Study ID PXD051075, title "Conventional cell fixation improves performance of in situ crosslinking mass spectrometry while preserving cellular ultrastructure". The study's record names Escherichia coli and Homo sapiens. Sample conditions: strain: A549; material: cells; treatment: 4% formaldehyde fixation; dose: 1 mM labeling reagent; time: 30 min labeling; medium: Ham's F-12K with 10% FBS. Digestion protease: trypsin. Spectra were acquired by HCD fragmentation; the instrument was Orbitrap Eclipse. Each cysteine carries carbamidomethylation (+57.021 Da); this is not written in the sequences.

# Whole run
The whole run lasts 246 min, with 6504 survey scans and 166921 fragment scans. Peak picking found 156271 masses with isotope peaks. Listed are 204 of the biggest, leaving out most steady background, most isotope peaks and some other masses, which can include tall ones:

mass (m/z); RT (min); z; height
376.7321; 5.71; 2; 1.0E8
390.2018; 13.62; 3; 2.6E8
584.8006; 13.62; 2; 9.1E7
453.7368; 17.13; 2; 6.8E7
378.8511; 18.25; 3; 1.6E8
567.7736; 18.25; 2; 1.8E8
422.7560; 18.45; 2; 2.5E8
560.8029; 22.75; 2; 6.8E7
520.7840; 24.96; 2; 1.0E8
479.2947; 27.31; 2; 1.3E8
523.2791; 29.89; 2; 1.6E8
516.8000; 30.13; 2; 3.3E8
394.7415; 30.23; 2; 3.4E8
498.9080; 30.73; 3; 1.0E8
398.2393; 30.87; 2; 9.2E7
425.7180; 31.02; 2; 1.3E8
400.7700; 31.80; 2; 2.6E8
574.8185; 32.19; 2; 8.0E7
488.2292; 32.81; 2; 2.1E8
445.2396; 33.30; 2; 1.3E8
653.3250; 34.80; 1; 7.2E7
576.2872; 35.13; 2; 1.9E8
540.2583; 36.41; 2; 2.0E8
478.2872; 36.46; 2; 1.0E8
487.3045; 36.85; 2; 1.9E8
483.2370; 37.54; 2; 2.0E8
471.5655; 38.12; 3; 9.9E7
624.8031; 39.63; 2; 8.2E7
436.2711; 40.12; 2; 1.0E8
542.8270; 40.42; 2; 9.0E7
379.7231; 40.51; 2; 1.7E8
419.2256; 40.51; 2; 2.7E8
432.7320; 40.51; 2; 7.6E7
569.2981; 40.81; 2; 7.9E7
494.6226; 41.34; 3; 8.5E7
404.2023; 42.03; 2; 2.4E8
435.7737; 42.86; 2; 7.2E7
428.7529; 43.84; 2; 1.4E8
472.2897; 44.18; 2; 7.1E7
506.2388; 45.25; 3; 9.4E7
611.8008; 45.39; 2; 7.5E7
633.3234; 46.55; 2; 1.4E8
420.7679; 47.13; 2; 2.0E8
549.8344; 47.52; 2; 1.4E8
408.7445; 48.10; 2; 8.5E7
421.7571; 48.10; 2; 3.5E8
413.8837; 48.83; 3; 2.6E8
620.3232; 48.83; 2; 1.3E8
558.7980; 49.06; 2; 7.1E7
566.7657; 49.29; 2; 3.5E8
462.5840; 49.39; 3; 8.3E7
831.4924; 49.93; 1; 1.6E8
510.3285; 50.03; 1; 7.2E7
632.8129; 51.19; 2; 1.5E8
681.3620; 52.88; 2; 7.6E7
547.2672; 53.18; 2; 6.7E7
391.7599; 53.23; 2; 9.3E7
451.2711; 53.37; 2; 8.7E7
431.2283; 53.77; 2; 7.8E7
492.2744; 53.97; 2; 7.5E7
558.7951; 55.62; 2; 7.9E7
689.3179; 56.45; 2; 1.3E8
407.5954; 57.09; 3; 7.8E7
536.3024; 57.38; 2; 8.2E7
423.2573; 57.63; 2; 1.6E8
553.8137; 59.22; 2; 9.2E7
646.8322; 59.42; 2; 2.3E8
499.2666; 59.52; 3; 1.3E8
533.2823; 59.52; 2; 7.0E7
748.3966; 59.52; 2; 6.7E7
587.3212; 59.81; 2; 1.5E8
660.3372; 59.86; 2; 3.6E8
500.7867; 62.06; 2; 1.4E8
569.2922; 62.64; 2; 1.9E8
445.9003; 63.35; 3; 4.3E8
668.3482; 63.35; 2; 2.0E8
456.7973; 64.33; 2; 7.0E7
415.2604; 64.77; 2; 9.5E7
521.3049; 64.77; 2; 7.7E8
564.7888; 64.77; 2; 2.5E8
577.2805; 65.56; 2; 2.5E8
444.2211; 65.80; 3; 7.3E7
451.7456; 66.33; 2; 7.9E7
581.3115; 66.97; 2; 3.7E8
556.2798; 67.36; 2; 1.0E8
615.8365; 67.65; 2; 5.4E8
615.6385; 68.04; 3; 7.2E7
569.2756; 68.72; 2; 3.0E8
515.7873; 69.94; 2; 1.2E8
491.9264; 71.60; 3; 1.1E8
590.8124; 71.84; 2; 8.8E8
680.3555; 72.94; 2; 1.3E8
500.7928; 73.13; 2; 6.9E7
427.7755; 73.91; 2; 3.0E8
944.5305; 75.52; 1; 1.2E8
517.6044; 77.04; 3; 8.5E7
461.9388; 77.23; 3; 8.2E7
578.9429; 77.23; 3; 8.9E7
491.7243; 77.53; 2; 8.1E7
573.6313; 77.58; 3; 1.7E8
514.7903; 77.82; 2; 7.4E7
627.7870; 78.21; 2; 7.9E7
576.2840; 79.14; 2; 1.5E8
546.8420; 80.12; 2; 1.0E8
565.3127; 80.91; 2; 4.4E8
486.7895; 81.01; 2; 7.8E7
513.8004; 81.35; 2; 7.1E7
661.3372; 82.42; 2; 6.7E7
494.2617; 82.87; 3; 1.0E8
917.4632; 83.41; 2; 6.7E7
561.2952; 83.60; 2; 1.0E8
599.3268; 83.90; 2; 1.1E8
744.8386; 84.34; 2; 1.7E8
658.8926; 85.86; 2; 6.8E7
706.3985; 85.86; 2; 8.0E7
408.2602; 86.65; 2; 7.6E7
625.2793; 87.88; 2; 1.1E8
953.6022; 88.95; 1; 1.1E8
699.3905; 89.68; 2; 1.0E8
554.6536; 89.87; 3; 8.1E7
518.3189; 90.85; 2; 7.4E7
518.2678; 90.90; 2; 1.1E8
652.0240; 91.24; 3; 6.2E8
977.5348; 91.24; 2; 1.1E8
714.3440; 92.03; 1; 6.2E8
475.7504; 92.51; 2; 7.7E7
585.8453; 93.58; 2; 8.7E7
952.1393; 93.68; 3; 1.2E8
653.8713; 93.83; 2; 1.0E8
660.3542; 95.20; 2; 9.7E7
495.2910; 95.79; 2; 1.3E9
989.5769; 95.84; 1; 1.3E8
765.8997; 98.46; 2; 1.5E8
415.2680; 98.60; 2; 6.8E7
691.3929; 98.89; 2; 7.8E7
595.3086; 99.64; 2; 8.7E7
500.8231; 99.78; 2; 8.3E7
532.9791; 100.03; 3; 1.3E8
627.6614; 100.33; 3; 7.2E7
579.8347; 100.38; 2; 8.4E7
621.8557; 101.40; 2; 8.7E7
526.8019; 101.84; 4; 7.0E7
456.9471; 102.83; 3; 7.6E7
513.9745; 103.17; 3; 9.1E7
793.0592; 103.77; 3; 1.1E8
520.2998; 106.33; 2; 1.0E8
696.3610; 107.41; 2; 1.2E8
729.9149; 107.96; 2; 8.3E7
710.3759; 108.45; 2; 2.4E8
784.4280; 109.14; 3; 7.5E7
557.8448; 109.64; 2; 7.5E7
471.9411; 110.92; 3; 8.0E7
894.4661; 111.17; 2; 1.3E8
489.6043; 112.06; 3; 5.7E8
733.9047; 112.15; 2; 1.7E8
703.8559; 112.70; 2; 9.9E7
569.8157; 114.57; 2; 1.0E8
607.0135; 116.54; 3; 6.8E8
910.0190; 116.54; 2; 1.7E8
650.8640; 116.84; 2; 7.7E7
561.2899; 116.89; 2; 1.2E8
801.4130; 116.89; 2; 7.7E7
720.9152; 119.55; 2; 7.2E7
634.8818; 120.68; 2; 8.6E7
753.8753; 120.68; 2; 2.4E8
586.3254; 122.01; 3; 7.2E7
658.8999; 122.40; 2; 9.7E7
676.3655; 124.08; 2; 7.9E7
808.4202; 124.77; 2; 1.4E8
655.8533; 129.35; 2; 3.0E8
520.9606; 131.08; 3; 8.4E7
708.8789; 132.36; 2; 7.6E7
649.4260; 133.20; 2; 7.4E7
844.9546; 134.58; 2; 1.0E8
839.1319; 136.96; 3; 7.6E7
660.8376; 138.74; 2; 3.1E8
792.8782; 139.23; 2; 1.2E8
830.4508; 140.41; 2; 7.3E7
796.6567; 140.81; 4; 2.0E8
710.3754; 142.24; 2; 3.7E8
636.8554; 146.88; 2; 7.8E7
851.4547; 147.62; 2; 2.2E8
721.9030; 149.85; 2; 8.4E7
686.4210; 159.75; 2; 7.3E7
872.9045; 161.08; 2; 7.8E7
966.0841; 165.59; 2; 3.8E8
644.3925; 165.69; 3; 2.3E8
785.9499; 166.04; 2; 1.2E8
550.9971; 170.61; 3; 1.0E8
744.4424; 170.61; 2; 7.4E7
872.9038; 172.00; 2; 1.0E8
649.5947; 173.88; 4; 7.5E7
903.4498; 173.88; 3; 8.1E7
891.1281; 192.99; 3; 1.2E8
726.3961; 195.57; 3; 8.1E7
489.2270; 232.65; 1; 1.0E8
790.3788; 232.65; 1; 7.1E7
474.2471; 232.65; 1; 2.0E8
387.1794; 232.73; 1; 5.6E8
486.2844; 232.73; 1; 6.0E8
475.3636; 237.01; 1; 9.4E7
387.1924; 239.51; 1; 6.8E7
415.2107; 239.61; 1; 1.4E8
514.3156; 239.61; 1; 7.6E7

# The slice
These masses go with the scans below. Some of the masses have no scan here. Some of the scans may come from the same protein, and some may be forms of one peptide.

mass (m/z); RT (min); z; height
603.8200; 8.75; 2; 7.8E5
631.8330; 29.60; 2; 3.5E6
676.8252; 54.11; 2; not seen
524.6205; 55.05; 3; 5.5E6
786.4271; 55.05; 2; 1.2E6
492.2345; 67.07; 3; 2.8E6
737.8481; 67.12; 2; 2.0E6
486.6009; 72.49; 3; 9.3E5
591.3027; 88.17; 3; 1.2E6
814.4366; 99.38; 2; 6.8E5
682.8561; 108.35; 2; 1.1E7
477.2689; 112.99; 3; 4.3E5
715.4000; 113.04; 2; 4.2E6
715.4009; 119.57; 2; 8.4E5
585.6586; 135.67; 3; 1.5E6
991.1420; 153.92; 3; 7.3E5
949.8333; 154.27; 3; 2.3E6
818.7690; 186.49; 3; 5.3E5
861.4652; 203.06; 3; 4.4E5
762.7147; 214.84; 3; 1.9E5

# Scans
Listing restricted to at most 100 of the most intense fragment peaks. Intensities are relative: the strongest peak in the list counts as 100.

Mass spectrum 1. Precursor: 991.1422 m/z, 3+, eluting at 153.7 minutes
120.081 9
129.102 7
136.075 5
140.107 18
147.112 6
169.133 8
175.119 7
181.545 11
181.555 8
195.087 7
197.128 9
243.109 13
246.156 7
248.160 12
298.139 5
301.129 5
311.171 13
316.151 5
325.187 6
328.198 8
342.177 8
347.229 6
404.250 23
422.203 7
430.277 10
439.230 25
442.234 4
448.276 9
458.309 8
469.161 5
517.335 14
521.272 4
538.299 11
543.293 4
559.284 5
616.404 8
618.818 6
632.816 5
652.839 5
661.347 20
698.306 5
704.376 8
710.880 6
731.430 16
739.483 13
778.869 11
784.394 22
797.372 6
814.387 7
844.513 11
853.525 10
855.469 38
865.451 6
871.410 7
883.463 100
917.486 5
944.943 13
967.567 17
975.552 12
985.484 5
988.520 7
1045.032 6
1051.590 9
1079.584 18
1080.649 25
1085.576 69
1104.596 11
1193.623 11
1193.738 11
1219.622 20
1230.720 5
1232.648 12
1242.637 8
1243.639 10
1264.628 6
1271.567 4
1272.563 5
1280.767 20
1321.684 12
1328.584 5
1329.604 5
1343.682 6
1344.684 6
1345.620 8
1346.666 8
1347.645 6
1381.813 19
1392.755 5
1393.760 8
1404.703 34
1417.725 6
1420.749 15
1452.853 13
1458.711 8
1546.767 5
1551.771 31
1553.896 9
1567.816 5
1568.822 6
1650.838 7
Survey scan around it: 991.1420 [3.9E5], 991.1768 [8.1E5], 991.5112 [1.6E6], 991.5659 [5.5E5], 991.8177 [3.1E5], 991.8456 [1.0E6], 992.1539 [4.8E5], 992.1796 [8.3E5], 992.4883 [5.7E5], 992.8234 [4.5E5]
Explained peaks: {"y1 +K": 147.11, "y3 +TV": 347.23, "y4 +T": 448.28, "y11": 1242.64, "y12 +T": 1343.68, "y13 +D": 1458.71, "b2 +HY": 301.13, "b6": 698.31, "b7 +V": 797.37, "b12": 1271.57, "b13 +G": 1328.58, "y1-18": 129.10, "imm F": 120.08, "imm Y": 136.08, "y11+i": 1243.64, "b12+i": 1272.56, "y12+i": 1344.68}
Assignment: HYGPGWVSMANAGK(+56.03)DTN(+0.98)GSQFFITTVK at M+1
Posterior probability: 0.35
Source protein: Peptidyl-prolyl cis-trans isomerase B (PPIB, P23284), if the peptide is right

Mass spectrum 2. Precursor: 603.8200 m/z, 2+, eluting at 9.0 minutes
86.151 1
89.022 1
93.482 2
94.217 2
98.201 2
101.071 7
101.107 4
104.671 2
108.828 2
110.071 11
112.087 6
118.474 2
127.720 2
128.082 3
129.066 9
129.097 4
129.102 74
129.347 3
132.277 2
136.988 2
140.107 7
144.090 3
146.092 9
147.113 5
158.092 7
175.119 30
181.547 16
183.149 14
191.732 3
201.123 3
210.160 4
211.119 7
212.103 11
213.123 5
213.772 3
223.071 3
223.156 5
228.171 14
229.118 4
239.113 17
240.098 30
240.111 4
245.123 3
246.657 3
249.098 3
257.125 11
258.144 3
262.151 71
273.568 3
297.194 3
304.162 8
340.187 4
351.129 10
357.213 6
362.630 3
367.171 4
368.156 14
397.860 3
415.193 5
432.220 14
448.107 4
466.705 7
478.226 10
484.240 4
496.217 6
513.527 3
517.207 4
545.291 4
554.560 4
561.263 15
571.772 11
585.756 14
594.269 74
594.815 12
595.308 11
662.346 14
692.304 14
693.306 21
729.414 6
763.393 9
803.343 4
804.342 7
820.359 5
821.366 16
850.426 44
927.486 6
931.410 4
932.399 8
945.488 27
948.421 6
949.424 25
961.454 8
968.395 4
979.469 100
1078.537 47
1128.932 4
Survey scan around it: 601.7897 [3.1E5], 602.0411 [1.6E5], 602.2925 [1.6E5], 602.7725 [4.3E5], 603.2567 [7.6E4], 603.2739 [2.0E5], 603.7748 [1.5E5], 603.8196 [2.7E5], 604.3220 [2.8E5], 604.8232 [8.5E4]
Explained peaks: {"y1 +R": 175.12, "y2 +S": 262.15, "y4 +TD": 478.23, "y5 +K(+56.03)": 662.35, "y6 +T": 763.39, "y7 +S": 850.43, "y8 +E": 979.47, "y9 +V": 1078.54, "b2 +KV": 228.17, "b3 +E": 357.21, "b5 +ST": 545.29, "b6 +K(+56.03)": 729.41, "b8 +TD": 945.49, "y1-17": 158.09, "y2-17": 245.12, "y8-18": 961.45, "b2-18": 210.16, "b3-17": 340.19, "b8-18": 927.49, "a1": 101.11, "precursor-18(2+)": 594.82, "precursor-17(2+)": 595.31, "int(VE-28)": 201.12, "int(VE)": 229.12, "imm R-17": 112.09}
Assignment: KVESTK(+56.03)TDSR
Posterior probability: 0.90
Source protein: Peptidyl-prolyl cis-trans isomerase B (PPIB, P23284)

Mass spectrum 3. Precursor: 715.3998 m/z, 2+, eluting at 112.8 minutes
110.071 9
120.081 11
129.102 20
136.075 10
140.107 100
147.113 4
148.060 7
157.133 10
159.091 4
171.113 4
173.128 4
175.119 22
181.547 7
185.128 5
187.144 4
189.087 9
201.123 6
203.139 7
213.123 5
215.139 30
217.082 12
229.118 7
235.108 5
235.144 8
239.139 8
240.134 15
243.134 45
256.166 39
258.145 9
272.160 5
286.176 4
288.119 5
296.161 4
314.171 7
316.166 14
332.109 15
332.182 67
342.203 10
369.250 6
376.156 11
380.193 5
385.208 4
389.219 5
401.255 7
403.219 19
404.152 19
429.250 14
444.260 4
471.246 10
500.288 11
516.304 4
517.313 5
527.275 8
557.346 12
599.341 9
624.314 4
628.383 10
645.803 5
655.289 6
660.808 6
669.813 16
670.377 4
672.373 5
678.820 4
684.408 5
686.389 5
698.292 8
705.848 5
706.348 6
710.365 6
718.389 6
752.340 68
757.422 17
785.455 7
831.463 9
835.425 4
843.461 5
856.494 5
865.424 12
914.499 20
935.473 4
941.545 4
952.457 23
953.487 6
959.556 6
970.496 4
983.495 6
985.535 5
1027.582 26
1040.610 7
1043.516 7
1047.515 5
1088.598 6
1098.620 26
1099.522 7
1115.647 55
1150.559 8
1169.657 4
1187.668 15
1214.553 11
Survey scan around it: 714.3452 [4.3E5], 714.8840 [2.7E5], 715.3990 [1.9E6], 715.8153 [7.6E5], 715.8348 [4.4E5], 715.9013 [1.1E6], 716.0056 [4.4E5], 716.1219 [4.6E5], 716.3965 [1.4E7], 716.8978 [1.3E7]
Explained peaks: {"y1 +E": 148.06, "y2 +K(+56.03)": 332.18, "y3 +A": 403.22, "y4 +I": 516.30, "y7 +PFA": 831.46, "y8 +K": 959.56, "y9 +E": 1088.60, "y10 +V": 1187.67, "b2 +IE": 243.13, "b3 +V": 342.20, "b4 +E": 471.25, "b5 +K": 599.34, "b7 +PF": 843.46, "b8 +A": 914.50, "b9 +I": 1027.58, "b10 +A": 1098.62, "y2-18": 314.17, "y3-18": 385.21, "y8-18": 941.55, "y10-18": 1169.66, "a2": 215.14, "int(AIA)": 256.17, "int(PFA)": 316.17, "int(IAK(+56.03))": 369.25, "int(PFAI)": 429.25, "int(KPFA)": 444.26, "int(PFAIA)": 500.29, "int(PFAIAK(+56.03))": 684.41, "imm F": 120.08}
Assignment: IEVEKPFAIAK(+56.03)E
Posterior probability: 0.90
Source protein: Peptidyl-prolyl cis-trans isomerase B (PPIB, P23284)

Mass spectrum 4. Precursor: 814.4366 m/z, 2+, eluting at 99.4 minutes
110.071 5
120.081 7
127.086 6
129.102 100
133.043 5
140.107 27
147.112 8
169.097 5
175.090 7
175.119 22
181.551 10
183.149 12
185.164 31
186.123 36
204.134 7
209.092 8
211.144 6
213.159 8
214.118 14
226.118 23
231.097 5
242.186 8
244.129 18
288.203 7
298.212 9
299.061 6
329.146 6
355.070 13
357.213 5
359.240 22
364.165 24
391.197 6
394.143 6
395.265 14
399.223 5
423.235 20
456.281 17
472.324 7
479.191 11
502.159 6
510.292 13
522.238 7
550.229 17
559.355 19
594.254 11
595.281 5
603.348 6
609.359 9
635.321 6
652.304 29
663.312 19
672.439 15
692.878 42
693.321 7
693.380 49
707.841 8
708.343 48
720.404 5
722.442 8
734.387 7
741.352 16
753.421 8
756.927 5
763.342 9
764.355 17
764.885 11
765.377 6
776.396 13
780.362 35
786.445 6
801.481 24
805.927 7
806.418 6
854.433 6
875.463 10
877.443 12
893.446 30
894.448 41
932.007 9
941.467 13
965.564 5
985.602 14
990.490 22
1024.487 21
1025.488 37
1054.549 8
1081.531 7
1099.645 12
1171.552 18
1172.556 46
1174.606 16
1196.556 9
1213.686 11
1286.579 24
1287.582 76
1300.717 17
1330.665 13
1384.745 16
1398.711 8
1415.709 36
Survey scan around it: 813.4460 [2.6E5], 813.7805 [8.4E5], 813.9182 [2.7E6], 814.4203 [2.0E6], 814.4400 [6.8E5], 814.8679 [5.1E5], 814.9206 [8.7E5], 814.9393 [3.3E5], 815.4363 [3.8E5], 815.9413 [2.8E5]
Explained peaks: {"y1 +K": 147.11, "y2 +G": 204.13, "y3 +C": 364.17, "y4 +D": 479.19, "y5 +A": 550.23, "y6 +I": 663.31, "y7 +I": 776.40, "y8 +V": 875.46, "y9 +D": 990.49, "y10 +K(+56.03)": 1174.61, "y12 +PL": 1384.75, "y12(2+)": 692.88, "y13(2+) +K": 756.93, "b2 +DK": 244.13, "b8": 965.56, "y1-18": 129.10, "y2-18": 186.12, "b2-18": 226.12, "precursor-17(2+)": 805.93, "imm C(cam)": 133.04, "y12(2+)+i": 693.38}
Assignment: DKPLK(+56.03)DVIIADCGK
Posterior probability: 0.85
Source protein: Peptidyl-prolyl cis-trans isomerase B (PPIB, P23284)

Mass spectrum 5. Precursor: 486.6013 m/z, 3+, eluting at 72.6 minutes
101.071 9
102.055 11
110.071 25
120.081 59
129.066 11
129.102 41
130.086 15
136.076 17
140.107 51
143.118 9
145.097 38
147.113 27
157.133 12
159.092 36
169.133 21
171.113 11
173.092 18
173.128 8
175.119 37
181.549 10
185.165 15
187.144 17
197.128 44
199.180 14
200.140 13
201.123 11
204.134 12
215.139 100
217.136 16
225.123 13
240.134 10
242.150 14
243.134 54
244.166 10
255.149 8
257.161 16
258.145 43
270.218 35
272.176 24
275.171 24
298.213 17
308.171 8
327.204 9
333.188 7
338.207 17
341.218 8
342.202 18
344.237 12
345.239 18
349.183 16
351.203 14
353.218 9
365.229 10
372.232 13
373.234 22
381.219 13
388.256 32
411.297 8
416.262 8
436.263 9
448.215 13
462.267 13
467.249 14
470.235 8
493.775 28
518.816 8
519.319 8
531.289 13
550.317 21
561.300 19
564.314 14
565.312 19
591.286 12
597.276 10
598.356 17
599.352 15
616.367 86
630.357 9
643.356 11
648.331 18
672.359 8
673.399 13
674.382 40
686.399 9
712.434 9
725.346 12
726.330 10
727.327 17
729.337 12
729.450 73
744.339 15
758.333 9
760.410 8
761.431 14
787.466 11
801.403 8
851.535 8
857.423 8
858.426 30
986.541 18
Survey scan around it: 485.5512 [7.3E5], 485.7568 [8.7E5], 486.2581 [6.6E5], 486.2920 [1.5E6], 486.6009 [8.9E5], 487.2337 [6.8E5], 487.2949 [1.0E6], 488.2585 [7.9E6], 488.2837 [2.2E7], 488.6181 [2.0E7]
Explained peaks: {"y1 +K": 147.11, "y2 +G": 204.13, "y3 +F": 351.20, "y5(2+) +VV": 275.17, "y6 +H": 686.40, "y8(2+) +GK": 436.26, "y9 +D": 986.54, "y9(2+)": 493.78, "y10(2+) +L": 550.32, "y11(2+) +W": 643.36, "b2 +TA": 173.09, "y1-18": 129.10, "y1-17": 130.09, "a2": 145.10, "imm H": 110.07, "imm F": 120.08, "imm W": 159.09}
Assignment: TAWLDGKHVVFGK
Posterior probability: 0.99
Source protein: Peptidyl-prolyl cis-trans isomerase B (PPIB, P23284)

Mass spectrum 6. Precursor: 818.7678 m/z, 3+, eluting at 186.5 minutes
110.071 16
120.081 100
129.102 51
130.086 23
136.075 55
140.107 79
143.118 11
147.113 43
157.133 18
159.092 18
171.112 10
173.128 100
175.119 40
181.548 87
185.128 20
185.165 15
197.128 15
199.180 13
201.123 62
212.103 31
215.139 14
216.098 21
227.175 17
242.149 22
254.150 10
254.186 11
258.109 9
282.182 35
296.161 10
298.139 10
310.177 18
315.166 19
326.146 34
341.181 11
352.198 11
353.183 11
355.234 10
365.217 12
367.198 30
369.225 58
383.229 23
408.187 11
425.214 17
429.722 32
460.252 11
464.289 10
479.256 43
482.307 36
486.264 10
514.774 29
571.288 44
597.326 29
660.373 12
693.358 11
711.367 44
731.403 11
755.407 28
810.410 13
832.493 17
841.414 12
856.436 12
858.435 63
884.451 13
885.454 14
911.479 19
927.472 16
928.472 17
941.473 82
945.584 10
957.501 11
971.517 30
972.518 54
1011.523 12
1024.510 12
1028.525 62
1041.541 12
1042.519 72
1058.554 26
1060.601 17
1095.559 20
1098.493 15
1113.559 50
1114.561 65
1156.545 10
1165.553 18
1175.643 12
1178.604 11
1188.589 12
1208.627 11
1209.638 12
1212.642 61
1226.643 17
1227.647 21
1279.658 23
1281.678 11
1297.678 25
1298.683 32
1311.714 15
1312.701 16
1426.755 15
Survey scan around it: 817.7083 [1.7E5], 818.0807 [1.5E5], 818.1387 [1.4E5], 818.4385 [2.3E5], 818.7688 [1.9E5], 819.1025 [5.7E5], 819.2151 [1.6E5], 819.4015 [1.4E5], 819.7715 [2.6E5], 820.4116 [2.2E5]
Explained peaks: {"y1 +K": 147.11, "y2 +Y": 310.18, "y3 +G": 367.20, "y5 +GF": 571.29, "y6 +K(+56.03)": 755.41, "y7 +E": 884.45, "y8 +G": 941.47, "y9 +T": 1042.52, "y10 +A": 1113.56, "y11 +L": 1226.64, "y12 +A": 1297.68, "b2 +TV": 201.12, "b8": 911.48, "b9 +F": 1058.55, "y1-18": 129.10, "y1-17": 130.09, "y9-18": 1024.51, "y11-18": 1208.63, "y12-18": 1279.66, "y17-18(2+)": 927.47, "b4-18": 464.29, "a2": 173.13, "precursor(2+)": 1227.65, "int(VALA)": 355.23, "int(PK(+56.03)T-18)": 365.22, "int(PK(+56.03)T)": 383.23, "int(PK(+56.03)TVD)": 597.33, "int(PK(+56.03)TVDN)": 711.37, "imm F": 120.08, "imm Y": 136.08, "y7+i": 885.45, "y10+i": 1114.56, "y11-18+i": 1209.64, "y12+i": 1298.68}
Assignment: TVPK(+56.03)TVDNFVALATGEK(+56.03)GFGYK
Posterior probability: 0.90
Source protein: Peptidyl-prolyl cis-trans isomerase B (PPIB, P23284)

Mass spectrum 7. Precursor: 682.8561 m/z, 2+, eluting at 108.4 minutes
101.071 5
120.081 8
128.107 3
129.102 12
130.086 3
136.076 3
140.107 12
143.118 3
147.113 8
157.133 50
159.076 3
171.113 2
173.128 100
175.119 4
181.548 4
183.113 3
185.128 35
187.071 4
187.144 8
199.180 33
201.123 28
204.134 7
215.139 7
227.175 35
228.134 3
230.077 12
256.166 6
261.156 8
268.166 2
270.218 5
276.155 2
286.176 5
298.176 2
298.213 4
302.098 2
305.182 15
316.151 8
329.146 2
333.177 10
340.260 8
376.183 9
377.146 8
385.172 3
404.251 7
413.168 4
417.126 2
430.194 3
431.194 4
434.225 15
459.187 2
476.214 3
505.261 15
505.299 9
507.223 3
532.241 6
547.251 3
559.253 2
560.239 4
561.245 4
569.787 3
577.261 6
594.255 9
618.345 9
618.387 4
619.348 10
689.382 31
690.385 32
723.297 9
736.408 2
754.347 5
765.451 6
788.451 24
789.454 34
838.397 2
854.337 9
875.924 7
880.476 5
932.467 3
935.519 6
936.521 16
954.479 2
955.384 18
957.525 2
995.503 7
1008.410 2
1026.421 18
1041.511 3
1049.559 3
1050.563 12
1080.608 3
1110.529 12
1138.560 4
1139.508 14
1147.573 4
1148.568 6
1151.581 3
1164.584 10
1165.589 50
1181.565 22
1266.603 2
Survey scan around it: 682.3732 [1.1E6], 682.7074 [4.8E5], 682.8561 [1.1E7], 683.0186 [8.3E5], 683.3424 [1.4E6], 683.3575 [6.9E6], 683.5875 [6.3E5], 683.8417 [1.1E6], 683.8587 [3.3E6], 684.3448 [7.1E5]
Explained peaks: {"y1 +K": 147.11, "y2 +E": 276.16, "y3 +G": 333.18, "y4 +T": 434.23, "y5 +A": 505.26, "y6 +L": 618.35, "y7 +A": 689.38, "y8 +V": 788.45, "y9 +F": 935.52, "y10 +N": 1049.56, "y11 +D": 1164.58, "b2 +TV": 201.12, "b3 +D": 316.15, "b4 +N": 430.19, "b5 +F": 577.26, "y1-18": 129.10, "y1-17": 130.09, "b2-18": 183.11, "b4-17": 413.17, "b5-18": 559.25, "b5-17": 560.24, "a2": 173.13, "int(ALA)": 256.17, "int(LAT-18)": 268.17, "int(LAT)": 286.18, "int(VDN)": 329.15, "int(DNF)": 377.15, "int(VDNF)": 476.21, "imm F": 120.08}
Assignment: TVDNFVALATGEK
Posterior probability: 0.99
Source protein: Peptidyl-prolyl cis-trans isomerase B (PPIB, P23284)

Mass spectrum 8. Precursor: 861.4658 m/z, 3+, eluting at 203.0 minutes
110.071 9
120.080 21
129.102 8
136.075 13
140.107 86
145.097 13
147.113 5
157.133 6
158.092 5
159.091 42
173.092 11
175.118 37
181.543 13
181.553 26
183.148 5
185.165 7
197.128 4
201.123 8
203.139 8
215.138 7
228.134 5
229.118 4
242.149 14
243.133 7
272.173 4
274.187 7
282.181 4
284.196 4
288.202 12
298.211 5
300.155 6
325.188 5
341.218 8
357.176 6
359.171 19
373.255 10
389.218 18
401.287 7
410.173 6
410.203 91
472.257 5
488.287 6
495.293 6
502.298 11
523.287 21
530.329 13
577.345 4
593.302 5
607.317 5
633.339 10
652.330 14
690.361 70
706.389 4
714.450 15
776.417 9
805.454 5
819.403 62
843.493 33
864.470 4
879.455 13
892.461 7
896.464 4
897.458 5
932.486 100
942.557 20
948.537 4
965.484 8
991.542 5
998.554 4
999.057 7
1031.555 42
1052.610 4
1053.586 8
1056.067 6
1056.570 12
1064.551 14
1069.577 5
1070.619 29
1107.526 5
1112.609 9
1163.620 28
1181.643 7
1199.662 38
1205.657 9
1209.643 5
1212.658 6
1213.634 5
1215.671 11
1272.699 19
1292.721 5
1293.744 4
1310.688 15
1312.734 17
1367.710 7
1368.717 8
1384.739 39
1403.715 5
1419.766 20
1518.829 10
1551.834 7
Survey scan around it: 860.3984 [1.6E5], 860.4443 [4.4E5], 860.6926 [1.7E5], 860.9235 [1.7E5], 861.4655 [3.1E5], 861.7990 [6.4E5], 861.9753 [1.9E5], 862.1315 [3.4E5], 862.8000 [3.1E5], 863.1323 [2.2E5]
Relative to scan 5, this peptide measures about 1124.59 Da heavier. The peaks in common include scan 5's b2. Shifted by that mass, divided by the ion's charge: that scan's y8(2+) to 998.55 (y17(2+) here), y9(2+) to 1056.07 (y18(2+) here), y10(2+) to 1112.61 (y19(2+) here), y11(2+) to 1205.66 (y20(2+) here).
Explained peaks: {"y1 +R": 175.12, "y2 +V": 274.19, "y3 +V": 373.26, "y4 +E": 502.30, "y5 +M": 633.34, "y6 +G": 690.36, "y7 +E": 819.40, "y7(2+)": 410.20, "y8 +L": 932.49, "y9 +V": 1031.56, "y10 +K(+56.03)": 1215.67, "y11 +G": 1272.70, "y12 +F": 1419.77, "y13 +V": 1518.83, "y17(2+)": 998.55, "y18(2+) +D": 1056.07, "y19(2+) +L": 1112.61, "y20(2+) +W": 1205.66, "b2 +TA": 173.09, "b3 +W": 359.17, "b4 +L": 472.26, "b8": 965.48, "b9 +V": 1064.55, "b10 +V": 1163.62, "b11 +F": 1310.69, "b12 +G": 1367.71, "b13 +K(+56.03)": 1551.83, "b13(2+)": 776.42, "y1-17": 158.09, "a2": 145.10, "int(LD-28)": 201.12, "int(LE-28)": 215.14, "int(LD)": 229.12, "int(GK(+56.03))": 242.15, "int(LE)": 243.13, "int(K(+56.03)V)": 284.20, "int(LEG)": 300.16, "int(GK(+56.03)V)": 341.22, "int(DGK(+56.03))": 357.18, "int(FGK(+56.03))": 389.22, "int(VFGK(+56.03))": 488.29, "imm H": 110.07, "imm F": 120.08, "imm W": 159.09, "y17(2+)+i": 999.06, "y18(2+)+i": 1056.57, "b12+i": 1368.72}
Assignment: TAWLDGK(+56.03)HVVFGK(+56.03)VLEGMEVVR
Posterior probability: 0.90
Source protein: Peptidyl-prolyl cis-trans isomerase B (PPIB, P23284)

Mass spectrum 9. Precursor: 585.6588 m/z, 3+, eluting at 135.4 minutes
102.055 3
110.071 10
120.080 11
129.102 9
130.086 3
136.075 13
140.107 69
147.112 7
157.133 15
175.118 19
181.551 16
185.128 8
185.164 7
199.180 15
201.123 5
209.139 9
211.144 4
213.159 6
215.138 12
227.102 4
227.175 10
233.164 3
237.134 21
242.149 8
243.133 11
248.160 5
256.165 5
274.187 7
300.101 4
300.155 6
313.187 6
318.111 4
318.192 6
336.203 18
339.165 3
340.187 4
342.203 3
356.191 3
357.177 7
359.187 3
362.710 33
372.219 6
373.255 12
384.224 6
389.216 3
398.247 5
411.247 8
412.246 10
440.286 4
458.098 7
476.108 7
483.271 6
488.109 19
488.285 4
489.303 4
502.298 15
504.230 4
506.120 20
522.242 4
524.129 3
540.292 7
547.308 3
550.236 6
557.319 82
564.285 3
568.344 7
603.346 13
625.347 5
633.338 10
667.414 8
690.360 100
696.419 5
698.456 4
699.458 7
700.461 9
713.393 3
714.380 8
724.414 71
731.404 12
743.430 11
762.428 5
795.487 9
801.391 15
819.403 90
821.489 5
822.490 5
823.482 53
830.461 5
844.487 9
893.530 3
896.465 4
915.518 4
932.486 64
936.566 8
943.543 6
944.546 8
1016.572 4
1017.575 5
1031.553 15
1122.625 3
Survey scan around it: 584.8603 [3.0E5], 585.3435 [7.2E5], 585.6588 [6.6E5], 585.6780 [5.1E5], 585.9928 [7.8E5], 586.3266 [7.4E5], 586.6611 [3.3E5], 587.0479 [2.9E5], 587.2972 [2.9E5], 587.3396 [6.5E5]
Relative to scan 8, this peptide measures about 827.42 Da lighter. The peaks in common include that scan's y2, y3, y4, y5, y6, y7, y8 and y9. Shifted by that mass: scan 8's b9 to 237.13 (b2 here), b10 to 336.20 (b3 here), b11 to 483.27 (b4 here), b12 to 540.29 (b5 here), b13 to 724.41 (b6 here).
Explained peaks: {"y1 +R": 175.12, "y2 +V": 274.19, "y3 +V": 373.26, "y4 +E": 502.30, "y5 +M": 633.34, "y6 +G": 690.36, "y7 +E": 819.40, "y8 +L": 932.49, "y9 +V": 1031.55, "b2 +HV": 237.13, "b3 +V": 336.20, "b4 +F": 483.27, "b5 +G": 540.29, "b6 +K(+56.03)": 724.41, "b6(2+)": 362.71, "b7 +V": 823.48, "b7(2+)": 412.25, "b8 +L": 936.57, "b10 +EG": 1122.63, "y7-18": 801.39, "b3-18": 318.19, "a2": 209.14, "a6": 696.42, "a7": 795.49, "int(VL-28)": 185.16, "int(VL)": 213.16, "int(LE-28)": 215.14, "int(GK(+56.03))": 242.15, "int(LE)": 243.13, "int(EGM-18)": 300.10, "int(LEG)": 300.16, "int(EGM)": 318.11, "int(VLE)": 342.20, "int(FGK(+56.03))": 389.22, "int(VFGK(+56.03))": 488.29, "imm E": 102.06, "imm H": 110.07, "imm F": 120.08}
Assignment: HVVFGK(+56.03)VLEGMEVVR
Posterior probability: 0.90
Source protein: Peptidyl-prolyl cis-trans isomerase B (PPIB, P23284)

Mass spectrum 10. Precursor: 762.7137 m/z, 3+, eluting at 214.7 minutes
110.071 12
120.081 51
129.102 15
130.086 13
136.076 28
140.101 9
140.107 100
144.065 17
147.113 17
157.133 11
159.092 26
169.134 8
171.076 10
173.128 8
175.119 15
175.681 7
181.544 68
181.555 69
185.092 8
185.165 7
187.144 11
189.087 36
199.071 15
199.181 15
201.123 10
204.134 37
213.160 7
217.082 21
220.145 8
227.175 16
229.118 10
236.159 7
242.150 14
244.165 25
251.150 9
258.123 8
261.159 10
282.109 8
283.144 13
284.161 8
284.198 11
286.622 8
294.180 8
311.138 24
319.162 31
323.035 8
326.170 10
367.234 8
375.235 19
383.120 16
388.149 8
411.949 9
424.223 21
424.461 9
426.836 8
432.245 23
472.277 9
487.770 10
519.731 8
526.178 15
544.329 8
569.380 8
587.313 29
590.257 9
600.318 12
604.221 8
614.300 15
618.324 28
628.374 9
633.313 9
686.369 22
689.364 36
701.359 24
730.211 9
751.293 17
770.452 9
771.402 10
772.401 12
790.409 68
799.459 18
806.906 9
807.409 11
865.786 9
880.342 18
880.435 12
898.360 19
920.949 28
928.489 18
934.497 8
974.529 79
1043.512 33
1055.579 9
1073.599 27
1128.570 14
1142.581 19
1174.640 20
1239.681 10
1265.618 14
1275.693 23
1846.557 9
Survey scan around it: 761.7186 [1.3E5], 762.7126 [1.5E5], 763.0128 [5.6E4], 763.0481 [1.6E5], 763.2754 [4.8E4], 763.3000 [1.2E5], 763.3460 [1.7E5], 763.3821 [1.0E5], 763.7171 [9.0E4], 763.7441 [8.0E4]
Explained peaks: {"y1 +K": 147.11, "y2 +G": 204.13, "y3 +D": 319.16, "y4 +L": 432.25, "y5 +W": 618.32, "y6 +A": 689.36, "y7 +T": 790.41, "y8 +K(+56.03)": 974.53, "y8(2+)": 487.77, "y9 +V": 1073.60, "y10 +T": 1174.64, "y11 +T": 1275.69, "b2 +DT": 217.08, "b6": 604.22, "b7 +F": 751.29, "b8 +F": 898.36, "y1-18": 129.10, "y1-17": 130.09, "y5-18": 600.32, "y7-18": 772.40, "y9-18": 1055.58, "b2-18": 199.07, "b8-18": 880.34, "a2": 189.09, "int(N(+0.98)GSQ)": 388.15, "imm F": 120.08, "imm W": 159.09}
Assignment: DTN(+0.98)GSQFFITTVK(+56.03)TAWLDGK
Posterior probability: 0.70
Close rivals: DTNGSQ(+0.98)FFITTVK(+56.03)TAWLDGK, 0.20
Source protein: Peptidyl-prolyl cis-trans isomerase B (PPIB, P23284)

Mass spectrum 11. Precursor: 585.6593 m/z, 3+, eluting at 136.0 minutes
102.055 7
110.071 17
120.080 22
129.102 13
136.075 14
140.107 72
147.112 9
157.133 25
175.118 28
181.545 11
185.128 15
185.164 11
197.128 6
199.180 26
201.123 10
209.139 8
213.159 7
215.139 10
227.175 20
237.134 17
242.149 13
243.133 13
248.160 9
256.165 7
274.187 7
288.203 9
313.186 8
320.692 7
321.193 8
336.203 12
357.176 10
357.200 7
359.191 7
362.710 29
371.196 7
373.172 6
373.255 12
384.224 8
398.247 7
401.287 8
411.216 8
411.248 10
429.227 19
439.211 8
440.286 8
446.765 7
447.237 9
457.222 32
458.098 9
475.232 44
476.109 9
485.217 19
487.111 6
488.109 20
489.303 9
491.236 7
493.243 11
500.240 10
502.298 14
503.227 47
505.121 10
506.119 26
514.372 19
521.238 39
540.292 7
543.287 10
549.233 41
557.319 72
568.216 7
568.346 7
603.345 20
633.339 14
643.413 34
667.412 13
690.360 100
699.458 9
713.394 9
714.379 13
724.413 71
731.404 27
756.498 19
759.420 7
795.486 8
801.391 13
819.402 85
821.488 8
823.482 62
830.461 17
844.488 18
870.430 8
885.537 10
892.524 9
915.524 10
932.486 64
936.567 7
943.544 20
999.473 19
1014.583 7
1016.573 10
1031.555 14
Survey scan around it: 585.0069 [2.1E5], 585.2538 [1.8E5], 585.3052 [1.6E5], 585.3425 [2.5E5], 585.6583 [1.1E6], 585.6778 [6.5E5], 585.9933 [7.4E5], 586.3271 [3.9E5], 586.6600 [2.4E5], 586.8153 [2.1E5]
The same precursor as scan 9. The peaks in common include that scan's y2, y3, y4, y5, y6, y7, y8 and y9.
Explained peaks: {"y1 +R": 175.12, "y2 +V": 274.19, "y3 +V": 373.26, "y4 +E": 502.30, "y5 +M": 633.34, "y6 +G": 690.36, "y7 +E": 819.40, "y8 +L": 932.49, "y9 +V": 1031.56, "b2 +HV": 237.13, "b3 +V": 336.20, "b5 +FG": 540.29, "b6 +K(+56.03)": 724.41, "b6(2+)": 362.71, "b7 +V": 823.48, "b8 +L": 936.57, "y7-18": 801.39, "a2": 209.14, "a7": 795.49, "imm E": 102.06, "imm H": 110.07, "imm F": 120.08}
Assignment: HVVFGK(+56.03)VLEGMEVVR
Posterior probability: 0.90
Source protein: Peptidyl-prolyl cis-trans isomerase B (PPIB, P23284)

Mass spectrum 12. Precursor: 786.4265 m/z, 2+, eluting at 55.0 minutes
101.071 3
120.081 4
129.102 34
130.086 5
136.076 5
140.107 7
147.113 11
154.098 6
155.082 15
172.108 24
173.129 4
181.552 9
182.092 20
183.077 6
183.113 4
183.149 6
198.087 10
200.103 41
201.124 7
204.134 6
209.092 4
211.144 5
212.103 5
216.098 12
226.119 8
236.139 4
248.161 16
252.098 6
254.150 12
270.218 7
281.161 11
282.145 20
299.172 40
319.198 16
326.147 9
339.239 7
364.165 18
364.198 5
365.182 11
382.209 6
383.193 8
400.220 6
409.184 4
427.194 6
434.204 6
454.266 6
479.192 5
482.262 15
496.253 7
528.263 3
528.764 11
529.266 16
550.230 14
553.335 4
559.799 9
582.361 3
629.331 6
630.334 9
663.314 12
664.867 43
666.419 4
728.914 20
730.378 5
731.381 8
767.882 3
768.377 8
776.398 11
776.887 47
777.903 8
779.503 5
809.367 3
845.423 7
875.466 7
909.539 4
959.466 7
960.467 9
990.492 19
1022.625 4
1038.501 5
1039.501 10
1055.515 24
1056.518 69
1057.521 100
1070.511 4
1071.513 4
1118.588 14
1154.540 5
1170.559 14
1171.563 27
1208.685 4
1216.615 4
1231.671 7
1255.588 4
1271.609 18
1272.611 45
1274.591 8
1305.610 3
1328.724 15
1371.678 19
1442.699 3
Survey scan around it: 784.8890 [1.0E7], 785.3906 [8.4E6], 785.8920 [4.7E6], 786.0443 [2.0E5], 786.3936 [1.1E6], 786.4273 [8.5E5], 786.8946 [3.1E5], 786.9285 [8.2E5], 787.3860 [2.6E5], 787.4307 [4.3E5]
Against scan 4, the neutral mass is about 56.02 Da lighter. Shared peaks include scan 4's y2, y3, y4, y5, y6, y7, y8 and y9. Moved by the same mass, divided by the ion's charge: that scan's b8 to 909.54, y10 to 1118.59, y12 to 1328.72, y12(2+) to 664.87, y13(2+) to 728.91.
Explained peaks: {"y1 +K": 147.11, "y2 +G": 204.13, "y3 +C": 364.17, "y4 +D": 479.19, "y5 +A": 550.23, "y6 +I": 663.31, "y7 +I": 776.40, "y8 +V": 875.47, "y9 +D": 990.49, "y10 +K": 1118.59, "y10(2+)": 559.80, "y11 +L": 1231.67, "y12 +P": 1328.72, "y12(2+)": 664.87, "y13(2+) +K": 728.91, "b4": 454.27, "b5 +K": 582.36, "b8 +DVI": 909.54, "b9 +I": 1022.63, "b11 +AD": 1208.69, "y1-18": 129.10, "y1-17": 130.09, "b2-18": 226.12, "int(KPL)": 339.24, "int(PLKDV)": 553.34, "int(PLKDVI)": 666.42}
Assignment: DKPLKDVIIADCGK
Posterior probability: 0.99
Source protein: Peptidyl-prolyl cis-trans isomerase B (PPIB, P23284)

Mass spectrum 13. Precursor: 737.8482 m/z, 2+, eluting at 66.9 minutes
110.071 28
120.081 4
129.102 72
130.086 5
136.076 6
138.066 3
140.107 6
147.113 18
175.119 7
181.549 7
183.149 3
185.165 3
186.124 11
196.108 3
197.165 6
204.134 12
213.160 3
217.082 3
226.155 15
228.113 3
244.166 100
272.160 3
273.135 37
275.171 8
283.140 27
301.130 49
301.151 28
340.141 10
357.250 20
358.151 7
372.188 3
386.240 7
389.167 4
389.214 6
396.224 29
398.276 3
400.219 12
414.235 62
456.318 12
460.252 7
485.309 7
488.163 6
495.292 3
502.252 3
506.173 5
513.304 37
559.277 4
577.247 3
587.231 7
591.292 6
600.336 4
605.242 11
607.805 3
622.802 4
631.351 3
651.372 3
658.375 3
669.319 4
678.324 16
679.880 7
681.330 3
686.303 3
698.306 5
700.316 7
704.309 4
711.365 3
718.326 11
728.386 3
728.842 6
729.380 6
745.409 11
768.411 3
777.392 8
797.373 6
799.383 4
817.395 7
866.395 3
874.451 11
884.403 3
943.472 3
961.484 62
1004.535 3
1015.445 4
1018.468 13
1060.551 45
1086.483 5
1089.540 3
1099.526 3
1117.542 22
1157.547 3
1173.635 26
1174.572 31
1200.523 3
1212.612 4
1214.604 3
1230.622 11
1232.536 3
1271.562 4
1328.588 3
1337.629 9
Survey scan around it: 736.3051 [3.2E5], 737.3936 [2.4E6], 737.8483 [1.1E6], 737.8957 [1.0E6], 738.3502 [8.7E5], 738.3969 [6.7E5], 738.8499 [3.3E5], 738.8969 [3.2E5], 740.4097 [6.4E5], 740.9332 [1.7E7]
Explained peaks: {"y1 +K": 147.11, "y2 +G": 204.13, "y3 +A": 275.17, "y4 +N": 389.21, "y5 +A": 460.25, "y6 +M": 591.29, "y7 +S": 678.32, "y8 +V": 777.39, "y11 +PGW": 1117.54, "y11(2+)": 559.28, "y12 +G": 1174.57, "y13 +Y": 1337.63, "y13(2+)": 669.32, "b2 +HY": 301.13, "b3 +G": 358.15, "b6 +PGW": 698.31, "b7 +V": 797.37, "b8 +S": 884.40, "b9 +M": 1015.45, "b10 +A": 1086.48, "b11 +N": 1200.52, "b12 +A": 1271.56, "b13 +G": 1328.59, "y1-18": 129.10, "y1-17": 130.09, "y2-18": 186.12, "y4-17": 372.19, "y11-18": 1099.53, "y12-17": 1157.55, "b3-18": 340.14, "b8-18": 866.40, "a2": 273.14, "precursor-18(2+)": 728.84, "imm H": 110.07, "imm Y": 136.08}
Assignment: HYGPGWVSMANAGK
Posterior probability: 0.99
Source protein: Peptidyl-prolyl cis-trans isomerase B (PPIB, P23284)
Further peaks fit a co-eluting peptide: DGKLVSESSDVLPK, charge 2, m/z 737.39; its peaks: y2 244.17, b3 301.15, y3 357.25, b4 414.24, y4 456.32, b5 513.30, b6 600.34, y6 658.38, b7 729.38, y7 745.41, y8 874.45, y9 961.48, b10 1018.47, y10 1060.55, y11 1173.64, b12 1230.62

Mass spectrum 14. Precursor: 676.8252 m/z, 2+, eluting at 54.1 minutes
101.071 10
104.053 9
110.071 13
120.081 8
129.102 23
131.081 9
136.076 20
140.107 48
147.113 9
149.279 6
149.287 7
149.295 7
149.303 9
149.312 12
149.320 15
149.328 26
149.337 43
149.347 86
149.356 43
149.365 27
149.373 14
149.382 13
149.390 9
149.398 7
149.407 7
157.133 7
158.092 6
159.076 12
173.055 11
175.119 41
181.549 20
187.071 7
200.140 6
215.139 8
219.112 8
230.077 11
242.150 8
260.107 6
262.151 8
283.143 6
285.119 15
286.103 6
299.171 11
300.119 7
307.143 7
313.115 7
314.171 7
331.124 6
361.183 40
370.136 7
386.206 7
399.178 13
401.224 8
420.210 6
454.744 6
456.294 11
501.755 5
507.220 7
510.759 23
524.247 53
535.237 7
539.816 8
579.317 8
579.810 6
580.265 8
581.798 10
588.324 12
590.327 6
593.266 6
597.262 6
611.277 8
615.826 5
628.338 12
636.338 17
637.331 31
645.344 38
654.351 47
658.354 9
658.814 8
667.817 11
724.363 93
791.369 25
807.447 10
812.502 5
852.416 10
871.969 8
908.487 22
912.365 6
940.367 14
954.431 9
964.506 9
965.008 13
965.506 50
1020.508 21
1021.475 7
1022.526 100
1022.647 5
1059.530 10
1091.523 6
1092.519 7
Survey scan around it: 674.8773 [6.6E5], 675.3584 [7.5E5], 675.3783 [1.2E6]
Explained peaks: {"y1 +R": 175.12, "y3 +GE": 361.18, "y4 +Y": 524.25, "y5 +I": 637.33, "y6 +S": 724.36, "y7 +K(+56.03)": 908.49, "y7(2+)": 454.74, "y8 +G": 965.51, "y9 +G": 1022.53, "b2 +GD": 173.06, "b3 +G": 230.08, "b4 +T": 331.12, "y1-17": 158.09, "y4-17": 507.22, "y11-18(2+)": 581.80, "b4-18": 313.12, "b5-18": 370.14, "b7-18": 611.28, "precursor-18(2+)": 667.82, "int(GGK(+56.03))": 299.17, "int(GGK(+56.03)S)": 386.21, "imm Y": 136.08}
Assignment: GDGTGGK(+56.03)SIYGER
Posterior probability: 0.90
Source protein: Peptidyl-prolyl cis-trans isomerase B (PPIB, P23284)

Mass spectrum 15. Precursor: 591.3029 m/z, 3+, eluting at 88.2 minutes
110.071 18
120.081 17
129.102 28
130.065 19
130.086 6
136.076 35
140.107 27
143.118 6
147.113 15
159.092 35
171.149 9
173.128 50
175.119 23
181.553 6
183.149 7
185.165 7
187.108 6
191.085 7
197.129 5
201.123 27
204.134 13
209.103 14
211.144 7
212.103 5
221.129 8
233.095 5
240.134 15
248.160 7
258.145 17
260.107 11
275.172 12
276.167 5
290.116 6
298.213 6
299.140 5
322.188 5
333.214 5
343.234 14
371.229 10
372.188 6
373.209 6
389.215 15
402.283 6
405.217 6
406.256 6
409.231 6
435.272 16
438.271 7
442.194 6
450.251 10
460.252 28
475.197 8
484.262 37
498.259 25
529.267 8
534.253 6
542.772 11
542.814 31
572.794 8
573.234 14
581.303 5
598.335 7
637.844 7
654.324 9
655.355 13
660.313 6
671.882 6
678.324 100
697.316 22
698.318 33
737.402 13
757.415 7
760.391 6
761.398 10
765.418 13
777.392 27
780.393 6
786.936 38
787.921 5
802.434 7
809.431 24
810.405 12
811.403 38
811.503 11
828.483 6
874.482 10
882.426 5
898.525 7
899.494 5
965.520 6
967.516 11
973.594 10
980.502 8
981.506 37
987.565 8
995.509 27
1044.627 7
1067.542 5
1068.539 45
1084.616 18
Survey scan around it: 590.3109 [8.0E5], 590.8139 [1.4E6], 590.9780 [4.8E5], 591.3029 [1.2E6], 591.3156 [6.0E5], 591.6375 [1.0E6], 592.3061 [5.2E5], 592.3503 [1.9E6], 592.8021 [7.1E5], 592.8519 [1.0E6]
Against scan 13, the neutral mass is about 297.21 Da heavier. Recurring here: that scan's y1, y2, y3, y4, y5, y7 and y8. Moved by the same mass: scan 13's b2 to 598.34 (b4 here), b3 to 655.36 (b5 here), b6 to 995.51 (b8 here).
Explained peaks: {"y1 +K": 147.11, "y2 +G": 204.13, "y3 +A": 275.17, "y4 +N": 389.22, "y5 +A": 460.25, "y7 +SM": 678.32, "y8 +V": 777.39, "b2 +LK(+56.03)": 298.21, "b3 +H": 435.27, "b4 +Y": 598.34, "b5 +G": 655.36, "b7 +PG": 809.43, "b7(2+)": 405.22, "b8 +W": 995.51, "b8(2+)": 498.26, "y1-18": 129.10, "y1-17": 130.09, "y2-17": 187.11, "y3-17": 258.15, "y4-17": 372.19, "y7-18": 660.31, "b4-17": 581.30, "a8": 967.52, "int(GPG)": 212.10, "int(SMA)": 290.12, "imm H": 110.07, "imm Y": 136.08, "imm W": 159.09}
Assignment: LK(+56.03)HYGPGWVSMANAGK
Posterior probability: 0.90
Source protein: Peptidyl-prolyl cis-trans isomerase B (PPIB, P23284)

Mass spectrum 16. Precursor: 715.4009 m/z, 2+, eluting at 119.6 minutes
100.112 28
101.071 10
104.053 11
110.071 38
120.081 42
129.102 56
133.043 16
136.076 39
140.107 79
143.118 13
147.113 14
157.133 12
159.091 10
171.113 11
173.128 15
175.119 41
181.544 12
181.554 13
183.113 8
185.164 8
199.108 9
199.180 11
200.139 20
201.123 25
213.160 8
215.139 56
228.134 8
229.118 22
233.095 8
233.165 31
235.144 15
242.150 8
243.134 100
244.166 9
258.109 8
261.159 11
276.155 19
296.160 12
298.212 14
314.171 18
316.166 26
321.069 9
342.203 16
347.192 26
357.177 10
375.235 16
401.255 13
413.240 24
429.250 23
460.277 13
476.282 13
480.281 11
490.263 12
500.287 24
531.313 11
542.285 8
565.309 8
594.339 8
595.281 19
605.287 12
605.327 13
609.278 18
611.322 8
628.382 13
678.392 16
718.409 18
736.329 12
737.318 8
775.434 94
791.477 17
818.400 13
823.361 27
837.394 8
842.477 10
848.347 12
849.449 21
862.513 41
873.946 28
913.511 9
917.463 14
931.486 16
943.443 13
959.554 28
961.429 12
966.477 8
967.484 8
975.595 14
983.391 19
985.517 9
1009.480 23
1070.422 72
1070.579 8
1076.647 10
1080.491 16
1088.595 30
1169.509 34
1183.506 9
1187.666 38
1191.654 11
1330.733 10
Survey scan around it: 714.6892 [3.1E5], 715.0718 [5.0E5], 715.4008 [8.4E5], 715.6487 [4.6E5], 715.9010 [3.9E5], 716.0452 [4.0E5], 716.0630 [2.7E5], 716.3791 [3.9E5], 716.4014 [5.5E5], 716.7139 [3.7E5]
The same precursor as scan 3, but 7 min later. A modification may sit on another residue here, which would move the fragments between the two sites. Recurring here: that scan's b2, b3, y8, y9 and y10.
Explained peaks: {"y2 +KE": 276.16, "y3 +A": 347.19, "y4 +I": 460.28, "y5 +A": 531.31, "y7 +PF": 775.43, "y8 +K(+56.03)": 959.55, "y8(2+)": 480.28, "y9 +E": 1088.60, "y10 +V": 1187.67, "y10(2+)": 594.34, "b2 +IE": 243.13, "b3 +V": 342.20, "y9-18": 1070.58, "a2": 215.14, "int(PFA)": 316.17, "int(VEK(+56.03))": 413.24, "int(K(+56.03)PF)": 429.25, "int(K(+56.03)PFA)": 500.29, "int(EVEK(+56.03))": 542.29, "int(PFAIAK)": 628.38, "imm F": 120.08}
Assignment: IEVEK(+56.03)PFAIAKE
Posterior probability: 0.90
Source protein: Peptidyl-prolyl cis-trans isomerase B (PPIB, P23284)

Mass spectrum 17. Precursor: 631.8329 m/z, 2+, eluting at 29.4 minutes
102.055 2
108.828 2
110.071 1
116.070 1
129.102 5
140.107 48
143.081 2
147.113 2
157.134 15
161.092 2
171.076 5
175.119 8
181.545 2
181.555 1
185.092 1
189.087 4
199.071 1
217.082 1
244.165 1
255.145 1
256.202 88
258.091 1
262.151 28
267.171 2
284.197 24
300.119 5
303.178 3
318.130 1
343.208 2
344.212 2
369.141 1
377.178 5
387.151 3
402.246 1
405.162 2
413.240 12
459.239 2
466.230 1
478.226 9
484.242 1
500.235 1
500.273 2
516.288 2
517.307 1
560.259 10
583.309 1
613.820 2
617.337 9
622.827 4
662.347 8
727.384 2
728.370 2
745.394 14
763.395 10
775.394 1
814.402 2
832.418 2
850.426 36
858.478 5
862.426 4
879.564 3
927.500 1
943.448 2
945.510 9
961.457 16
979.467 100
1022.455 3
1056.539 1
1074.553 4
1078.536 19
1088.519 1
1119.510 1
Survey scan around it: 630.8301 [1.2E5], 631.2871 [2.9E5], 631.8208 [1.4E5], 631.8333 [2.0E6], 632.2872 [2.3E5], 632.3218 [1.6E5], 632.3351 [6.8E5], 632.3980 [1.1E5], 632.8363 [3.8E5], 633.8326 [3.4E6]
Compared with scan 2, the neutral mass is about 56.03 Da heavier. Recurring here: that scan's y1, y2, y4, y5, y6, y7, y8 and y9. Shifted by that mass: scan 2's b2 to 284.20, b3 to 413.24.
Explained peaks: {"y1 +R": 175.12, "y2 +S": 262.15, "y3 +D": 377.18, "y4 +T": 478.23, "y5 +K(+56.03)": 662.35, "y6 +T": 763.40, "y7 +S": 850.43, "y8 +E": 979.47, "y9 +V": 1078.54, "b2 +K(+56.03)V": 284.20, "b3 +E": 413.24, "b4 +S": 500.27, "y7-18": 832.42, "y8-18": 961.46, "b2-17": 267.17, "b5-18": 583.31, "a1": 157.13, "a2": 256.20, "precursor-18(2+)": 622.83, "int(ST-28)": 161.09, "int(ST-18)": 171.08, "int(ST)": 189.09, "int(ES-18)": 199.07, "int(ES)": 217.08, "int(EST-18)": 300.12, "int(EST)": 318.13, "imm E": 102.06}
Assignment: K(+56.03)VESTK(+56.03)TDSR
Posterior probability: 0.90
Source protein: Peptidyl-prolyl cis-trans isomerase B (PPIB, P23284)

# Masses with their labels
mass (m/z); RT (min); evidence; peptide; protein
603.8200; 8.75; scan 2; KVESTK(+56.03)TDSR; PPIB
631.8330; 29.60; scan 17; K(+56.03)VESTK(+56.03)TDSR; PPIB
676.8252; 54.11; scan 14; GDGTGGK(+56.03)SIYGER; PPIB
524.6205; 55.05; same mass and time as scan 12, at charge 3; DKPLKDVIIADCGK; PPIB
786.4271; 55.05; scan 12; DKPLKDVIIADCGK; PPIB
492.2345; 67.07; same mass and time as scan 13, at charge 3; HYGPGWVSMANAGK; PPIB
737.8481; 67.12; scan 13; HYGPGWVSMANAGK; PPIB
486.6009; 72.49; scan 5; TAWLDGKHVVFGK; PPIB
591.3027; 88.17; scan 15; LK(+56.03)HYGPGWVSMANAGK; PPIB
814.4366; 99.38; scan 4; DKPLK(+56.03)DVIIADCGK; PPIB
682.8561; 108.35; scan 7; TVDNFVALATGEK; PPIB
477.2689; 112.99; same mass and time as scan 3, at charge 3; IEVEKPFAIAK(+56.03)E; PPIB
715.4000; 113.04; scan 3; IEVEKPFAIAK(+56.03)E; PPIB
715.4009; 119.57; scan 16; IEVEK(+56.03)PFAIAKE; PPIB
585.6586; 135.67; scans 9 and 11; HVVFGK(+56.03)VLEGMEVVR; PPIB
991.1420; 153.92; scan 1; HYGPGWVSMANAGK(+56.03)DTN(+0.98)GSQFFITTVK at M+1 (only a guess); PPIB, if the peptide is right
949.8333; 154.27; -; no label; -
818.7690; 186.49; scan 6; TVPK(+56.03)TVDNFVALATGEK(+56.03)GFGYK; PPIB
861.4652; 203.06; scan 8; TAWLDGK(+56.03)HVVFGK(+56.03)VLEGMEVVR; PPIB
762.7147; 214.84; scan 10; DTN(+0.98)GSQFFITTVK(+56.03)TAWLDGK (uncertain); PPIB

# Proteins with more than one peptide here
- Scans 2, 3, 4, 5, 6, 7, 8, 9, 10, 11, 12, 13, 14, 15, 16 and 17: 12 peptides of Peptidyl-prolyl cis-trans isomerase B (PPIB, P23284). These scans cover residues 68-89, 110-122 and 130-216 of its 216 residues. Scan 1 may belong here too.